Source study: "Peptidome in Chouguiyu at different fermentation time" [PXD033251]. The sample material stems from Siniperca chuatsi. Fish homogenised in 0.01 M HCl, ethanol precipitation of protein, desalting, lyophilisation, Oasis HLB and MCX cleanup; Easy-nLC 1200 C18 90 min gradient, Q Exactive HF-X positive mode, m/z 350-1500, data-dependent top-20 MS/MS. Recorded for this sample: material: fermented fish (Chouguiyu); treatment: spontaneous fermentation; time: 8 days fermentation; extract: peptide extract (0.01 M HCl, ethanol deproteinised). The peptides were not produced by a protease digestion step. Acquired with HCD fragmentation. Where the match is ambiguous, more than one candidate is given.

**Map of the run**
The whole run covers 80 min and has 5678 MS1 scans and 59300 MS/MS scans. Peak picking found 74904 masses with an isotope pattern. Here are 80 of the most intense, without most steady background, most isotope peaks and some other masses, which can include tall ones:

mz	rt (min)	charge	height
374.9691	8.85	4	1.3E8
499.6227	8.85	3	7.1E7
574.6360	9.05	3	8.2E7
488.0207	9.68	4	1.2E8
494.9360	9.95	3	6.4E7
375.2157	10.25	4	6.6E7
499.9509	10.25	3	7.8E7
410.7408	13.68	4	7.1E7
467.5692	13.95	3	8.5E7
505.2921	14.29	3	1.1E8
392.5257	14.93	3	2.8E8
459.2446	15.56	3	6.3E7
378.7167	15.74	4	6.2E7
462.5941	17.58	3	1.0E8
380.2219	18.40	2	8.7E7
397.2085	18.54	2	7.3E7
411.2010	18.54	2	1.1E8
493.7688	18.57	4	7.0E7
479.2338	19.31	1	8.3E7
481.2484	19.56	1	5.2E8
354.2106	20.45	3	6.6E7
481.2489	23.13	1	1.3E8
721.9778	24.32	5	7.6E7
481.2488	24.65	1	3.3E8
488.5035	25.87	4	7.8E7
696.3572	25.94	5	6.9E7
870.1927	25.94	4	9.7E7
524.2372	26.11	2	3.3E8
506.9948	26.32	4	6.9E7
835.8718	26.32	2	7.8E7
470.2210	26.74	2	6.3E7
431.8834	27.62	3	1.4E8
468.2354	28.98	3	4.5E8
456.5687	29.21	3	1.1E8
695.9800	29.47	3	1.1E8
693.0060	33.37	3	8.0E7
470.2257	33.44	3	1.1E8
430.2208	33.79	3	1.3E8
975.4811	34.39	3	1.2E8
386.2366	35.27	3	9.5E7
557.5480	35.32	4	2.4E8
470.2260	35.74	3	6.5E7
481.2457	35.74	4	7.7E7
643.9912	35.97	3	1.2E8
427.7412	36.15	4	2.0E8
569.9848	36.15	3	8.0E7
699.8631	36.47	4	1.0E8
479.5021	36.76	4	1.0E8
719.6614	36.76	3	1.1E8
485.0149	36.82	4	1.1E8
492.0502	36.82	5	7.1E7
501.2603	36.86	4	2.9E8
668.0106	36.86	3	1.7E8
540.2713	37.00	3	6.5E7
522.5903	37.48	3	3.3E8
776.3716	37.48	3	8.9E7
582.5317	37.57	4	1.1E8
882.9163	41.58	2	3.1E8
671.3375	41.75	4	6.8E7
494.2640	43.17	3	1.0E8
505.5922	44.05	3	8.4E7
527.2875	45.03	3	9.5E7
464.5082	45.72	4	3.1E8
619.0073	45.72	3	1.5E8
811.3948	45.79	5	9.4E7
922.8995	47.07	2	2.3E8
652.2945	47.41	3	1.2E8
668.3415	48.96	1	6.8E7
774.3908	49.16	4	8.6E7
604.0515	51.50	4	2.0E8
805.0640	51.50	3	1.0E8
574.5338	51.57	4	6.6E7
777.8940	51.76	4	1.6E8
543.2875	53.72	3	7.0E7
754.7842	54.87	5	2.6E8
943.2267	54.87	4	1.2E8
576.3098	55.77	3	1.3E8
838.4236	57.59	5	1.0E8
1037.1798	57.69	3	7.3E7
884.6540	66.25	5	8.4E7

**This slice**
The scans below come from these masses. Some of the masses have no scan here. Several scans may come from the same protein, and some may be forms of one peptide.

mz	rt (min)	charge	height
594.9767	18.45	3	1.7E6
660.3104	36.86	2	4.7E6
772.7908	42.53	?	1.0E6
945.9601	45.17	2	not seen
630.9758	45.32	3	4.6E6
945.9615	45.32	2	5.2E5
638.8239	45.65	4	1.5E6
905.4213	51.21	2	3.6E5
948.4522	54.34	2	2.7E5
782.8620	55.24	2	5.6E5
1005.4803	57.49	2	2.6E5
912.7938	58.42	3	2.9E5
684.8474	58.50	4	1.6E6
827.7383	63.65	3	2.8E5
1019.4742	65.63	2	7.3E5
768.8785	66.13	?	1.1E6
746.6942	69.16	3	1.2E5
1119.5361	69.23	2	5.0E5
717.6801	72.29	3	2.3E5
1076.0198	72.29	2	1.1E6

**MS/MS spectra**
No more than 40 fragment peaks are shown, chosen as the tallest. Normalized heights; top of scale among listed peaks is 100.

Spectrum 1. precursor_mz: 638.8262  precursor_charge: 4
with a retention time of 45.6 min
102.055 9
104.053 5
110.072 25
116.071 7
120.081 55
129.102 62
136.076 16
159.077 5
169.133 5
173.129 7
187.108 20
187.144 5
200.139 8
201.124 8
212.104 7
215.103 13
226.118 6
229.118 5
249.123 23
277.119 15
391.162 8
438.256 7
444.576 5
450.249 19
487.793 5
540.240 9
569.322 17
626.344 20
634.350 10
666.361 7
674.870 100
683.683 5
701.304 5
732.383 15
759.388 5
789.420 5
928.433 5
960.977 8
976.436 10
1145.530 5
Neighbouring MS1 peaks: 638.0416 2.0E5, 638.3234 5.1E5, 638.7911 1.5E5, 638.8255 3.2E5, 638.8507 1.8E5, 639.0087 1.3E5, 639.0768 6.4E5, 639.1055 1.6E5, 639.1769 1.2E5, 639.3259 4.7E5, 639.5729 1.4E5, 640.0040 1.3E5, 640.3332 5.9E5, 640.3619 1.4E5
Fragment assignments: 102.06 immonium E | 120.08 immonium F | 136.08 immonium Y | 159.08 y2-H2O | 173.13 int. LS-CO | 201.12 int. LS | 212.10 int. PN | 229.12 int. DL | 249.12 a2 | 277.12 b2 | 391.16 b3 | 438.26 y8++ | 450.25 y12+++ | 487.79 y9++ | 569.32 y10++ | 626.34 y11++ | 666.36 y12-NH3++ | 674.87 y12++ | 683.68 y19+++ | 732.38 y13++ | 759.39 y21+++ | 960.98 y18++ | 976.44 b9
Proposed sequence: FENLKGGDDLDPNYVLSSRVRTG - confident
Protein: creatine kinase (C7ASM1, Siniperca chuatsi)

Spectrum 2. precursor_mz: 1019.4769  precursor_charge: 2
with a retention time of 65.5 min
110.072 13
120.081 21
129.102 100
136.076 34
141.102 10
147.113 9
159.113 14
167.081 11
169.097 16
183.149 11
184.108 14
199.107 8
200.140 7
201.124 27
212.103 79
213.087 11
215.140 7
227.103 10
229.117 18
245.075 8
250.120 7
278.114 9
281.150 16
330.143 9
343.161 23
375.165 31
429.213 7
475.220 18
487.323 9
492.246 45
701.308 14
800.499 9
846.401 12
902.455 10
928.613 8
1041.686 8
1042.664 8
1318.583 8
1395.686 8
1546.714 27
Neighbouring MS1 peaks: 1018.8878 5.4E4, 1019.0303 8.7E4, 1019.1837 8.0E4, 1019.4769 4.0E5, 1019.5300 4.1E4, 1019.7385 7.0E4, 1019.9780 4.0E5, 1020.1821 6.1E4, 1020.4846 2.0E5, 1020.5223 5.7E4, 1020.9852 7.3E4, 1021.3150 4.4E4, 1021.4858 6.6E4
Fragment assignments: 120.08 immonium F | 136.08 immonium Y | 201.12 a2 | 229.12 b2 | 281.15 y2 | 343.16 b3 | 375.17 int. PNY | 475.22 y4-NH3 | 492.25 y4 | 846.40 b7 | 1318.58 b12 | 1546.71 b14
Proposed sequence: DLNFENLKGGDDLDPNYV - fairly confident
Protein: creatine kinase (C7ASM1, Siniperca chuatsi)

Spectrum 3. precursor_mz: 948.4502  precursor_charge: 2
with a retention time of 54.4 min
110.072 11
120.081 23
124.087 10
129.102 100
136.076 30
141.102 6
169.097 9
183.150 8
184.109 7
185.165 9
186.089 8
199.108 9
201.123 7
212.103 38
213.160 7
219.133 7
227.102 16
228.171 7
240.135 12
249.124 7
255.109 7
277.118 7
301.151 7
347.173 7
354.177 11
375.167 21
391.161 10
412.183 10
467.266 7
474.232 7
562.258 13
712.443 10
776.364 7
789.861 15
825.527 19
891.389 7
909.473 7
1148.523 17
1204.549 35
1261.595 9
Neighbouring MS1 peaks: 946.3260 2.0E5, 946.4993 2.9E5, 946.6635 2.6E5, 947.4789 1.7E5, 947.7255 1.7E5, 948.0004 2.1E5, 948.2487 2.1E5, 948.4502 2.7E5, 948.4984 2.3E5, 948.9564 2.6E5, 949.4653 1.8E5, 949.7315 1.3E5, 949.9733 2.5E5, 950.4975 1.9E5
Fragment assignments: 120.08 immonium F | 136.08 immonium Y | 201.12 y2-H2O | 219.13 y2 | 249.12 a2 | 277.12 b2 | 375.17 int. PNY | 391.16 b3 | 474.23 int. PNYV | 789.86 b14++ | 1204.55 b11
Proposed sequence: FENLKGGDDLDPNYVLS - fairly confident
Protein: creatine kinase (C7ASM1, Siniperca chuatsi)

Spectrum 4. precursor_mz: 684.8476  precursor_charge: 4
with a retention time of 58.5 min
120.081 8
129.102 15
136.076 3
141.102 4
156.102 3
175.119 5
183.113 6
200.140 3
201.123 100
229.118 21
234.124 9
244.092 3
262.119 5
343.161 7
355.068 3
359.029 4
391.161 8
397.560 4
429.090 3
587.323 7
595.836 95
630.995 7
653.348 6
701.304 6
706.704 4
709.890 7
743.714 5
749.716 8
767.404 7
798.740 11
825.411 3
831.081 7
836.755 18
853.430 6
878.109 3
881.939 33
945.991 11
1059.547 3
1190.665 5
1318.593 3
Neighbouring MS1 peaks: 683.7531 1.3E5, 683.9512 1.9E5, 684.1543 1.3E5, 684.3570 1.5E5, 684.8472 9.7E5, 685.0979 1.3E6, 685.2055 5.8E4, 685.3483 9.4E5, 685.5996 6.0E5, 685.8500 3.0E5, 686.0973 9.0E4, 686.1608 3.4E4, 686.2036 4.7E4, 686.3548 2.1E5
Relative to scan 2, this peptide measures about 698.42 Da heavier. Recurring here: that scan's b2, b3 and b12. Moved by the same mass: that scan's y4 to 1190.67 (y10 here).
Fragment assignments: 120.08 immonium F | 136.08 immonium Y | 175.12 y1 | 201.12 a2 | 229.12 b2 | 234.12 int. NF-CO | 244.09 int. EN | 262.12 int. NF | 343.16 b3 | 391.16 int. NFE | 397.56 y10+++ | 587.32 y5-NH3 | 595.84 y10++ | 631.00 y17+++ | 653.35 y11++ | 706.70 y19+++ | 709.89 y12++ | 749.72 y20+++ | 767.40 y13++ | 798.74 y21+++ | 836.76 y22+++ | 853.43 y15++ | 881.94 y16++ | 945.99 y17++ | 1059.55 y19++ | 1190.67 y10 | 1318.59 b12
Proposed sequence: DLNFENLKGGDDLDPNYVLSSRVR - confident
Protein: creatine kinase (C7ASM1, Siniperca chuatsi)

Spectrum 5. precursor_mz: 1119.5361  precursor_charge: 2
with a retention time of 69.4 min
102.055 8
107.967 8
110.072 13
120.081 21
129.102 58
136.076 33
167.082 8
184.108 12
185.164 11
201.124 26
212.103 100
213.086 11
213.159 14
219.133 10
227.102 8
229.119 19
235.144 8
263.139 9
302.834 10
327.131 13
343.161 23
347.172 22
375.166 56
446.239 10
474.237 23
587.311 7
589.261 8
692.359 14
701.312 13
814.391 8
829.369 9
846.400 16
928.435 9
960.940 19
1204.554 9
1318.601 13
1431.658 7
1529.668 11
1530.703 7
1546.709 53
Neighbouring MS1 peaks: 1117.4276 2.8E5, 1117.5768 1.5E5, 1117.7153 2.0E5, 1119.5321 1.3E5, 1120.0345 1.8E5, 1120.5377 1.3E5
Compared with scan 2, this peptide measures about 200.12 Da heavier. Shared peaks include that scan's b2, b3, b7, b12 and b14. Shifted by that mass: that scan's y4 to 692.36 (y6 here).
Fragment assignments: 102.06 immonium E | 120.08 immonium F | 136.08 immonium Y | 201.12 a2 | 219.13 y2 | 229.12 b2 | 327.13 int. DPN | 343.16 b3 | 375.17 int. PNY | 474.24 int. PNYV | 692.36 y6 | 829.37 b7-NH3 | 846.40 b7 | 960.94 b17++ | 1318.60 b12 | 1431.66 b13 | 1529.67 b14-NH3 | 1546.71 b14
Proposed sequence: DLNFENLKGGDDLDPNYVLS - fairly confident
Protein: creatine kinase (C7ASM1, Siniperca chuatsi)

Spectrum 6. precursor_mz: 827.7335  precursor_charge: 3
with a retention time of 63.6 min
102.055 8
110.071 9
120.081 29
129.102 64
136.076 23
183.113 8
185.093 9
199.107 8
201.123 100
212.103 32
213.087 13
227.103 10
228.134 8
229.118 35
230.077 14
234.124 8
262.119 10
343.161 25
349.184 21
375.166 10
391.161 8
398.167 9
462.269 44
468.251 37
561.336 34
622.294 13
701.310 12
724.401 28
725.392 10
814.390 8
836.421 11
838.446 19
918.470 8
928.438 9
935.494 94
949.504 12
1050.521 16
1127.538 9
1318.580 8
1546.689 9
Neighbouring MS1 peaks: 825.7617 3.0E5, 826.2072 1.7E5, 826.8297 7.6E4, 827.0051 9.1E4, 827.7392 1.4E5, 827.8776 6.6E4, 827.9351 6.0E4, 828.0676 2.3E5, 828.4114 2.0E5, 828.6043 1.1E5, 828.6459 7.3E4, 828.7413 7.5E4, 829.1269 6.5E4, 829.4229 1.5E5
Against scan 5, this peptide measures about 243.12 Da heavier. Recurring here: scan 5's b2, b3, b12 and b14. Moved by the same mass: scan 5's y6 to 935.49 (y8 here).
Fragment assignments: 102.06 immonium E | 120.08 immonium F | 136.08 immonium Y | 185.09 int. DP-CO | 201.12 a2 | 212.10 int. PN | 213.09 int. DP | 228.13 int. LN | 229.12 b2 | 230.08 int. GGD | 234.12 int. NF-CO | 262.12 int. NF | 343.16 b3 | 349.18 y3 | 375.17 int. PNY | 391.16 int. NFE | 462.27 y4 | 468.25 y8++ | 561.34 y5 | 724.40 y6 | 838.45 y7 | 918.47 y8-NH3 | 935.49 y8 | 1050.52 y9 | 1318.58 b12 | 1546.69 b14
Proposed sequence: DLNFENLKGGDDLDPNYVLSSR - fairly confident
Protein: creatine kinase (C7ASM1, Siniperca chuatsi)

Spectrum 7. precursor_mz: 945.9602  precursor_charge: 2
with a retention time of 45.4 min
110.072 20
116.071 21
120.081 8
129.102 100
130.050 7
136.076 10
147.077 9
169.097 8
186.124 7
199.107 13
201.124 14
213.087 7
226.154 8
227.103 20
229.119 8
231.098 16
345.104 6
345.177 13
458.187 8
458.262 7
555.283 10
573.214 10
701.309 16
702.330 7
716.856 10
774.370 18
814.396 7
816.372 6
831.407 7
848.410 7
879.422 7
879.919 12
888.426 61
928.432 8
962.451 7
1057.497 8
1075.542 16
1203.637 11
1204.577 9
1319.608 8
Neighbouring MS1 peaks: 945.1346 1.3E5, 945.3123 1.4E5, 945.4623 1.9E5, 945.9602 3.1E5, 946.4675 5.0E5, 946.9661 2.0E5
Fragment assignments: 116.07 y1 | 120.08 immonium F | 186.12 int. KG | 201.12 int. DL-CO | 213.09 y2-H2O | 229.12 int. DL | 231.10 y2 | 345.10 int. GGDD | 345.18 b3 | 458.26 b4 | 555.28 b5-NH3 | 716.86 b13++ | 774.37 b14++ | 816.37 y8 | 848.41 b7 | 879.42 b16-H2O++ | 879.92 b16-NH3++ | 888.43 b16++ | 962.45 b8 | 1075.54 b9 | 1203.64 b10 | 1319.61 y12
Proposed sequence: KTDLNFENLKGGDDLDP - confident
Protein: creatine kinase (C7ASM1, Siniperca chuatsi)

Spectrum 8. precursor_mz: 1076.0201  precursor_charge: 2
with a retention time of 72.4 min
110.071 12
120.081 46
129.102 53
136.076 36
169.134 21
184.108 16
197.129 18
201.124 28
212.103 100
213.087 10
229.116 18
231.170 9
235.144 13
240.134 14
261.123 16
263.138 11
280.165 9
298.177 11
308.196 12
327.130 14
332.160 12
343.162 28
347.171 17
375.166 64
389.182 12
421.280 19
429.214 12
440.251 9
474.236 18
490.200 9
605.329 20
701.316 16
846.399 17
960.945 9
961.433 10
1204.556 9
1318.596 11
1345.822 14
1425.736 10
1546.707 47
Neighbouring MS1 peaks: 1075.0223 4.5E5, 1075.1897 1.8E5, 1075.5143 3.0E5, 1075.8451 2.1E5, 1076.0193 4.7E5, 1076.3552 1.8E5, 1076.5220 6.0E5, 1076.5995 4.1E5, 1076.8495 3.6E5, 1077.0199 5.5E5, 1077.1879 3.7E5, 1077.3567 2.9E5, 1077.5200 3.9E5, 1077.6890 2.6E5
Against scan 5, this peptide measures about 87.03 Da lighter. Recurring here: that scan's b2, b3, b7, b12, b14 and b17++. Shifted by that mass: scan 5's y6 to 605.33 (y5 here).
Fragment assignments: 120.08 immonium F | 136.08 immonium Y | 201.12 a2 | 229.12 b2 | 231.17 y2 | 327.13 int. DPN | 343.16 b3 | 375.17 int. PNY | 474.24 int. PNYV | 605.33 y5 | 846.40 b7 | 960.95 b17++ | 1318.60 b12 | 1546.71 b14
Proposed sequence: DLNFENLKGGDDLDPNYVL - fairly confident
Protein: creatine kinase (C7ASM1, Siniperca chuatsi)

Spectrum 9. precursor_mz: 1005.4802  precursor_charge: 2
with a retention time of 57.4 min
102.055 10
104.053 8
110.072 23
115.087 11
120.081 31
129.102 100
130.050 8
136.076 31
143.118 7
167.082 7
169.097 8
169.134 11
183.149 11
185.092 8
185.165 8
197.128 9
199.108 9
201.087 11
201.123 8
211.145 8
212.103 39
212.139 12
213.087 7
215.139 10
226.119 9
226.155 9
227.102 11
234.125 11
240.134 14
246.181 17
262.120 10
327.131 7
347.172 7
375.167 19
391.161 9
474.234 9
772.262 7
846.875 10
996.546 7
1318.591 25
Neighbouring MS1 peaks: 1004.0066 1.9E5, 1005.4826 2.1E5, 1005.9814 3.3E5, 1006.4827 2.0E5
Fragment assignments: 102.06 immonium E | 120.08 immonium F | 136.08 immonium Y | 201.12 y2-H2O | 234.13 a2 | 262.12 b2 | 327.13 int. DPN | 375.17 int. PNY | 391.16 b3 | 474.23 int. PNYV | 846.88 b15++ | 1318.59 b12
Proposed sequence: NFENLKGGDDLDPNYVLS - tentative
Protein: creatine kinase (C7ASM1, Siniperca chuatsi), if the peptide is right

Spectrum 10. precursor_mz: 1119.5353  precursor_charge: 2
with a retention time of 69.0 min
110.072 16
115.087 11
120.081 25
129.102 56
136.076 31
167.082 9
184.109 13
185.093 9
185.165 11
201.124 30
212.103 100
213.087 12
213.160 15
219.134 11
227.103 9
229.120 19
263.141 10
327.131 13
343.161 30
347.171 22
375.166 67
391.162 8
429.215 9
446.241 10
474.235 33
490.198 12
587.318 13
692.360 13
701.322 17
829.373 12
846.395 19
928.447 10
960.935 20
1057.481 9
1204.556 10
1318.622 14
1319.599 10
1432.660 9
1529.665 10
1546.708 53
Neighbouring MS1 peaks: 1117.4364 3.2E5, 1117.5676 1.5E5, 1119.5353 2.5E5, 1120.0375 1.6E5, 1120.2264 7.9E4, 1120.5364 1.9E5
Same precursor as scan 5 and at about the same time. The peaks in common include scan 5's b2, b3, b7, b14, b17++, y2 and y6.
Fragment assignments: 120.08 immonium F | 136.08 immonium Y | 201.12 a2 | 219.13 y2 | 229.12 b2 | 327.13 int. DPN | 343.16 b3 | 375.17 int. PNY | 391.16 int. NFE | 474.24 int. PNYV | 587.32 int. PNYVL | 692.36 y6 | 829.37 b7-NH3 | 846.40 b7 | 960.94 b17++ | 1529.67 b14-NH3 | 1546.71 b14
Proposed sequence: DLNFENLKGGDDLDPNYVLS - fairly confident
Protein: creatine kinase (C7ASM1, Siniperca chuatsi)

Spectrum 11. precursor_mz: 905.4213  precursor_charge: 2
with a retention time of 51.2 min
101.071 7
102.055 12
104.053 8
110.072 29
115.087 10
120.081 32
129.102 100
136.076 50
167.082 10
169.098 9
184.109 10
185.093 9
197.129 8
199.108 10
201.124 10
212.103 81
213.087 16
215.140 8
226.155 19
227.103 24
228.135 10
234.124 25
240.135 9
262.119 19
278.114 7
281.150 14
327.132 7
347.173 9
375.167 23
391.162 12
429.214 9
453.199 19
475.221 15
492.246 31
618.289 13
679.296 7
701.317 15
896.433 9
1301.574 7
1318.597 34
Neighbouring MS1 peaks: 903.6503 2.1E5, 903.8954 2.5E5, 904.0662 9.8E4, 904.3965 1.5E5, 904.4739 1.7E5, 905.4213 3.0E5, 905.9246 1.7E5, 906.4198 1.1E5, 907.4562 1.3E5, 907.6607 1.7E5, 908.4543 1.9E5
Against scan 2, the neutral mass is about 228.11 Da lighter. Shared peaks include that scan's y2 and y4. Moved by the same mass: scan 2's b7 to 618.29 (b5 here), b14 to 1318.60 (b12 here).
Fragment assignments: 102.06 immonium E | 120.08 immonium F | 136.08 immonium Y | 234.12 a2 | 262.12 b2 | 281.15 y2 | 327.13 int. DPN | 375.17 int. PNY | 391.16 b3 | 475.22 y4-NH3 | 492.25 y4 | 618.29 b5 | 1301.57 b12-NH3 | 1318.60 b12
Proposed sequence: NFENLKGGDDLDPNYV - fairly confident
Protein: creatine kinase (C7ASM1, Siniperca chuatsi)

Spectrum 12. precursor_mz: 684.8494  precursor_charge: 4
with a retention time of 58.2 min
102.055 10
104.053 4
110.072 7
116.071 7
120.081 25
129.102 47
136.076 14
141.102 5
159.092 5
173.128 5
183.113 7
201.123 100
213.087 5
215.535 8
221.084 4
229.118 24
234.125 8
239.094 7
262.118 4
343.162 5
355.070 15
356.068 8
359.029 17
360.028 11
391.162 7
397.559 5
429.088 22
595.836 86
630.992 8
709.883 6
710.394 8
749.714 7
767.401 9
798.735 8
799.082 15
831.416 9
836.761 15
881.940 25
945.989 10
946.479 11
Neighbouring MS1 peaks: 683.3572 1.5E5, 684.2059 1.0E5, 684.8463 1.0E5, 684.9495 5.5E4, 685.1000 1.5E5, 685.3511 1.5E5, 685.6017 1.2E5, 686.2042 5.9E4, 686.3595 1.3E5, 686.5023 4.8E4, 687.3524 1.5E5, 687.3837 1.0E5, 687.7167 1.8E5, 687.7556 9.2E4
The same precursor as scan 4 and at about the same time. Shared peaks include scan 4's y12++, y13++, y16++, y17++, y17+++, y20+++, y21+++ and y22+++.
Fragment assignments: 102.06 immonium E | 120.08 immonium F | 136.08 immonium Y | 201.12 a2 | 213.09 int. DP | 229.12 b2 | 234.13 int. NF-CO | 262.12 int. NF | 343.16 b3 | 391.16 int. NFE | 397.56 y10+++ | 595.84 y10++ | 630.99 y17+++ | 709.88 y12++ | 749.71 y20+++ | 767.40 y13++ | 798.74 y21+++ | 836.76 y22+++ | 881.94 y16++ | 945.99 y17++
Proposed sequence: DLNFENLKGGDDLDPNYVLSSRVR - fairly confident
Protein: creatine kinase (C7ASM1, Siniperca chuatsi)

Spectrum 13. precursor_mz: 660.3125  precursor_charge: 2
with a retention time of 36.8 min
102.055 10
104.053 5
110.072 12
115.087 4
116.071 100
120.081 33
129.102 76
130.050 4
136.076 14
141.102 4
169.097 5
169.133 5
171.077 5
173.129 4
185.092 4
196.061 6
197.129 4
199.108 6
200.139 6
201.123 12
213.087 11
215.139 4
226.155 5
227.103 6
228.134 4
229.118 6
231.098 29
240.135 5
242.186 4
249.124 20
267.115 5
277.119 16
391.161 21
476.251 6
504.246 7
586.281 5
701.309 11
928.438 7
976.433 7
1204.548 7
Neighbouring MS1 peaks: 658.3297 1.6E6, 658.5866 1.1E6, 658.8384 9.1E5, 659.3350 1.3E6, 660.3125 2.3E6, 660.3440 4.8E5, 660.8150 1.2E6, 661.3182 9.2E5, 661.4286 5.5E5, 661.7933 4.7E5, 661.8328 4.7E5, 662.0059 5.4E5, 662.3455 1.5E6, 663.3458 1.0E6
Against scan 7, the neutral mass is about 571.30 Da lighter. Shared peaks include scan 7's y1 and y2. Shifted by that mass: that scan's b7 to 277.12 (b2 here), b8 to 391.16 (b3 here), b9 to 504.25 (b4 here).
Fragment assignments: 102.06 immonium E | 116.07 y1 | 120.08 immonium F | 200.14 int. NL-CO | 201.12 int. DL-CO | 213.09 y2-H2O | 228.13 int. NL | 229.12 int. DL | 231.10 y2 | 242.19 int. LK | 249.12 a2 | 277.12 b2 | 391.16 b3 | 476.25 a4 | 504.25 b4 | 976.43 b9 | 1204.55 b11
Proposed sequence: FENLKGGDDLDP - fairly confident
Protein: creatine kinase (C7ASM1, Siniperca chuatsi)

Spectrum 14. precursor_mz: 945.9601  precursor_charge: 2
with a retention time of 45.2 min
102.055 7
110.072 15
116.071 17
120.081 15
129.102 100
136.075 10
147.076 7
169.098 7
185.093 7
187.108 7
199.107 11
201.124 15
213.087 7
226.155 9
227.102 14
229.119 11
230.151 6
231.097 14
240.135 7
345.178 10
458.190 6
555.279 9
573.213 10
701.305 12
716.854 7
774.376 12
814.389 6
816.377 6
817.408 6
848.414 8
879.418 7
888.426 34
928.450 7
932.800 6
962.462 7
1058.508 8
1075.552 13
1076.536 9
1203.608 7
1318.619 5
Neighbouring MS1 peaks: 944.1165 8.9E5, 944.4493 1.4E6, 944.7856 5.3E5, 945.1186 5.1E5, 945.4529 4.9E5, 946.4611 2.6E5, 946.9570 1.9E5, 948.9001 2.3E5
The same precursor as scan 7 and at about the same time. The peaks in common include scan 7's b8, b9, b13++, b14++, b16++, y1, y2 and y8.
Fragment assignments: 102.06 immonium E | 116.07 y1 | 120.08 immonium F | 213.09 y2-H2O | 230.15 b2 | 231.10 y2 | 345.18 b3 | 555.28 b5-NH3 | 716.85 b13++ | 774.38 b14++ | 816.38 y8 | 848.41 b7 | 879.42 b16-H2O++ | 888.43 b16++ | 962.46 b8 | 1058.51 b9-NH3 | 1075.55 b9
Proposed sequence: KTDLNFENLKGGDDLDP - confident
Protein: creatine kinase (C7ASM1, Siniperca chuatsi)

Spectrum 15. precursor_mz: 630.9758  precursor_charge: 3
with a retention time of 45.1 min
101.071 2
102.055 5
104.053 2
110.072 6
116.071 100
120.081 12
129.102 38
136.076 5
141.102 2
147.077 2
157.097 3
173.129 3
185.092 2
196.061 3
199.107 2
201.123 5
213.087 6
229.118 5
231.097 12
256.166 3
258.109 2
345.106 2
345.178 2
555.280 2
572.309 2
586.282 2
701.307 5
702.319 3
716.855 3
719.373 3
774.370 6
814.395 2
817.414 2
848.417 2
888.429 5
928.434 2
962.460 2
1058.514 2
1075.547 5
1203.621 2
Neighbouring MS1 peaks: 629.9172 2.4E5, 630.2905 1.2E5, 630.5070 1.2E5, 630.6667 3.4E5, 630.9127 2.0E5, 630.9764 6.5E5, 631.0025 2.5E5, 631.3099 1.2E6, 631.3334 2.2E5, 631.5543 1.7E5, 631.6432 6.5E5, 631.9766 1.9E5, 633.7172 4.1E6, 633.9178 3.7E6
The same neutral mass as scan 14, in a different charge state and at about the same time. Recurring here: that scan's b7, b8, b9, b13++, b14++, b16++, y1 and y2.
Fragment assignments: 102.06 immonium E | 116.07 y1 | 120.08 immonium F | 201.12 int. DL-CO | 213.09 y2-H2O | 229.12 int. DL | 231.10 y2 | 345.11 int. GGDD | 345.18 b3 | 555.28 b5-NH3 | 572.31 b5 | 716.86 b13++ | 719.37 b6 | 774.37 b14++ | 848.42 b7 | 888.43 b16++ | 962.46 b8 | 1058.51 b9-NH3 | 1075.55 b9
Proposed sequence: KTDLNFENLKGGDDLDP - confident
Protein: creatine kinase (C7ASM1, Siniperca chuatsi)

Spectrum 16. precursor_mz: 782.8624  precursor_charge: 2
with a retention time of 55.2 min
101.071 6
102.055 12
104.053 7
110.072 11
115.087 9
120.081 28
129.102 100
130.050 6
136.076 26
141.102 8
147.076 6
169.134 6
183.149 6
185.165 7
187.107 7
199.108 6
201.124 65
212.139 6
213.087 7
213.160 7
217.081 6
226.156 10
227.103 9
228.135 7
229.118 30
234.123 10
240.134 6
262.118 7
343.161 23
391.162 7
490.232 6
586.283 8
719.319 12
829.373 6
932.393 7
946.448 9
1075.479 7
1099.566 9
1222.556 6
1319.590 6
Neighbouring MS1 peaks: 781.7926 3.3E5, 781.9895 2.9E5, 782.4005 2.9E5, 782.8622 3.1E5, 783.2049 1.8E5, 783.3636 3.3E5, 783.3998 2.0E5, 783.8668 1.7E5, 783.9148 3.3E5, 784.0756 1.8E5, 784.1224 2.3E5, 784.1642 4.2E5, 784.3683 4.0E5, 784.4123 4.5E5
Fragment assignments: 102.06 immonium E | 120.08 immonium F | 201.12 a2 | 229.12 b2 | 343.16 b3 | 391.16 int. NFE | 490.23 b4 | 719.32 y7 | 829.37 b7-NH3 | 946.45 y9 | 1075.48 y10 | 1222.56 y11
Proposed sequence: DLNFENLKGGDDLD - fairly confident
Protein: creatine kinase (C7ASM1, Siniperca chuatsi)

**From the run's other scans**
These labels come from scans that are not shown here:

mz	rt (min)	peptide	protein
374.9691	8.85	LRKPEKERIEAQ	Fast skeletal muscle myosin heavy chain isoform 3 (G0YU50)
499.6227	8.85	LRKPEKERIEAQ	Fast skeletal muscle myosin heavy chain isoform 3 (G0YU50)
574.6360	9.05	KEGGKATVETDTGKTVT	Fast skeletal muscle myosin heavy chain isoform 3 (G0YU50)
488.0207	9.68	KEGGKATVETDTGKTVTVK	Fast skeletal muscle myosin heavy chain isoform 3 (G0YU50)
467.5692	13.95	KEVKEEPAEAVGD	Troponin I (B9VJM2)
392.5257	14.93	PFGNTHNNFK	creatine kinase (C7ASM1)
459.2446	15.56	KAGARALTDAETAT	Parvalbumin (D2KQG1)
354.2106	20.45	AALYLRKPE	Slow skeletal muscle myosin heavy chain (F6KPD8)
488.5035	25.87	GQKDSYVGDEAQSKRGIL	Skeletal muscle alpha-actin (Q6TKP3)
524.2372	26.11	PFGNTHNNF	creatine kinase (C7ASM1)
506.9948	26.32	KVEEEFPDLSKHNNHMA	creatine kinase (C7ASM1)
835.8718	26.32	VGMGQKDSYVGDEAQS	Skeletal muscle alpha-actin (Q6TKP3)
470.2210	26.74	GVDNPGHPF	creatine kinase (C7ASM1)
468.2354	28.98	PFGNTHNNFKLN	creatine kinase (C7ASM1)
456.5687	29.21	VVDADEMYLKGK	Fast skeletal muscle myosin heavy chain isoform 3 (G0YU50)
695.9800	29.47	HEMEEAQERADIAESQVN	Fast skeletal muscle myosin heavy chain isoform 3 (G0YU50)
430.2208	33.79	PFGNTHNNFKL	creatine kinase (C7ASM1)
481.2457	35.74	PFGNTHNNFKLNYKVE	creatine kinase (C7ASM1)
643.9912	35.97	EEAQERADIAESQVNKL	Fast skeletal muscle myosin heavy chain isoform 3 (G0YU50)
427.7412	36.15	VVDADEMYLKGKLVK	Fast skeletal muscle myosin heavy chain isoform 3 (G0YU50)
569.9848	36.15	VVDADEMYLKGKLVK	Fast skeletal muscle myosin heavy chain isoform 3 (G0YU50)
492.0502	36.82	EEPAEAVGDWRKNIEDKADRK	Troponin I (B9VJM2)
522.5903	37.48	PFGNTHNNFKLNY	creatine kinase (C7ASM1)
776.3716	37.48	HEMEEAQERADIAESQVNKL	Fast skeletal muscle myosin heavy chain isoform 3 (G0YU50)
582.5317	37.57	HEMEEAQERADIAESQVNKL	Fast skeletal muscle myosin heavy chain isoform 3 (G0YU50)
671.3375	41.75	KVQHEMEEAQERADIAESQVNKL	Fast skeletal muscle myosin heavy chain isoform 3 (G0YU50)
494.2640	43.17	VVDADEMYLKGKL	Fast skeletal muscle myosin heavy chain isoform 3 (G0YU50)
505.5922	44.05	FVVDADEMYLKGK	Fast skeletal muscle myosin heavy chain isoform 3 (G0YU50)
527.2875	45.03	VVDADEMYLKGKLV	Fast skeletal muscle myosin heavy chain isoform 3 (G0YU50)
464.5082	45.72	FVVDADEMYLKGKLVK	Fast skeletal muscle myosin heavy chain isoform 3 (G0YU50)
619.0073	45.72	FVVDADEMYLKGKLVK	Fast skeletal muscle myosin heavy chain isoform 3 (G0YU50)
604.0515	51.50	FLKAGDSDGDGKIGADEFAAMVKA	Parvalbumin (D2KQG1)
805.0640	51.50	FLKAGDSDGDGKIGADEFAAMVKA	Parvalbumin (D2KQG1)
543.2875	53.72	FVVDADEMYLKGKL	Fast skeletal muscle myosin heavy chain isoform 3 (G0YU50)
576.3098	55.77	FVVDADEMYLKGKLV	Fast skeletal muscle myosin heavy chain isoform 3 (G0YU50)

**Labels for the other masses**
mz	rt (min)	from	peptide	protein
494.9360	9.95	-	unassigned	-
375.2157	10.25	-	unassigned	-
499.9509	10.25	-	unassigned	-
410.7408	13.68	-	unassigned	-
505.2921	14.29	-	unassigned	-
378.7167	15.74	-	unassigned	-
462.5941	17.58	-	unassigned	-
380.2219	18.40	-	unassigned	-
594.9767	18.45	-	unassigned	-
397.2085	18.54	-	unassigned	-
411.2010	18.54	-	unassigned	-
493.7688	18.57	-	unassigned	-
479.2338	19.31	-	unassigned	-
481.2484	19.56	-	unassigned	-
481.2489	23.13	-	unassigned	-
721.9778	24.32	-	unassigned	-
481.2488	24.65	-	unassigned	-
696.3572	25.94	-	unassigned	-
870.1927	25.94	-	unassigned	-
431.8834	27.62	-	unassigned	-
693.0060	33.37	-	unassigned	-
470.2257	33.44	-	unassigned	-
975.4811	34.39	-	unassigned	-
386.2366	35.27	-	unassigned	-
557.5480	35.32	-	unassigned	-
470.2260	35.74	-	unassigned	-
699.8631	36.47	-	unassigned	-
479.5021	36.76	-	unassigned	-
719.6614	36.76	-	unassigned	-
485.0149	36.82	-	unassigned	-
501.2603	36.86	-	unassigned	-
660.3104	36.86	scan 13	FENLKGGDDLDP	creatine kinase (C7ASM1)
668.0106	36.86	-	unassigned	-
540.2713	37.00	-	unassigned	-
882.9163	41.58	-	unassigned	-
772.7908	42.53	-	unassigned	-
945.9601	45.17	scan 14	KTDLNFENLKGGDDLDP	creatine kinase (C7ASM1)
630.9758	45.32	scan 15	KTDLNFENLKGGDDLDP	creatine kinase (C7ASM1)
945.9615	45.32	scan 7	KTDLNFENLKGGDDLDP	creatine kinase (C7ASM1)
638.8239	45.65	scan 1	FENLKGGDDLDPNYVLSSRVRTG	creatine kinase (C7ASM1)
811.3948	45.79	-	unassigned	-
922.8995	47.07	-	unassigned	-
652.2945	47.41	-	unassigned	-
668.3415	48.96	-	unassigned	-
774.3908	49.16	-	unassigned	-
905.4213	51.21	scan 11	NFENLKGGDDLDPNYV	creatine kinase (C7ASM1)
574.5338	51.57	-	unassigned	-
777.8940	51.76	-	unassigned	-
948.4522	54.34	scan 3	FENLKGGDDLDPNYVLS	creatine kinase (C7ASM1)
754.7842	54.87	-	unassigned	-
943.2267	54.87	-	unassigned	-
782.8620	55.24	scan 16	DLNFENLKGGDDLD	creatine kinase (C7ASM1)
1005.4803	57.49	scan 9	NFENLKGGDDLDPNYVLS (uncertain)	creatine kinase (C7ASM1), if the peptide is right
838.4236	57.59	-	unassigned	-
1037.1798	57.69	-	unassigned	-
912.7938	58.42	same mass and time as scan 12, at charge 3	DLNFENLKGGDDLDPNYVLSSRVR	creatine kinase (C7ASM1)
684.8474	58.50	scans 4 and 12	DLNFENLKGGDDLDPNYVLSSRVR	creatine kinase (C7ASM1)
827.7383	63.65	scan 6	DLNFENLKGGDDLDPNYVLSSR	creatine kinase (C7ASM1)
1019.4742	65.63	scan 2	DLNFENLKGGDDLDPNYV	creatine kinase (C7ASM1)
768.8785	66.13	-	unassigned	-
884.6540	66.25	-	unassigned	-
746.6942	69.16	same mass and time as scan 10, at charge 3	DLNFENLKGGDDLDPNYVLS	creatine kinase (C7ASM1)
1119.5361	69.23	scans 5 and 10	DLNFENLKGGDDLDPNYVLS	creatine kinase (C7ASM1)
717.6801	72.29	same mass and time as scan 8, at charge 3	DLNFENLKGGDDLDPNYVL	creatine kinase (C7ASM1)
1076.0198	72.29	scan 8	DLNFENLKGGDDLDPNYVL	creatine kinase (C7ASM1)

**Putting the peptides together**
- Scans 1, 2, 3, 4, 5, 6, 7, 8, 10, 11, 12, 13, 14, 15 and 16: 11 peptides of creatine kinase (C7ASM1, Siniperca chuatsi). These scans cover residues 107-134 of its 381 residues. Scan 9 may belong here too.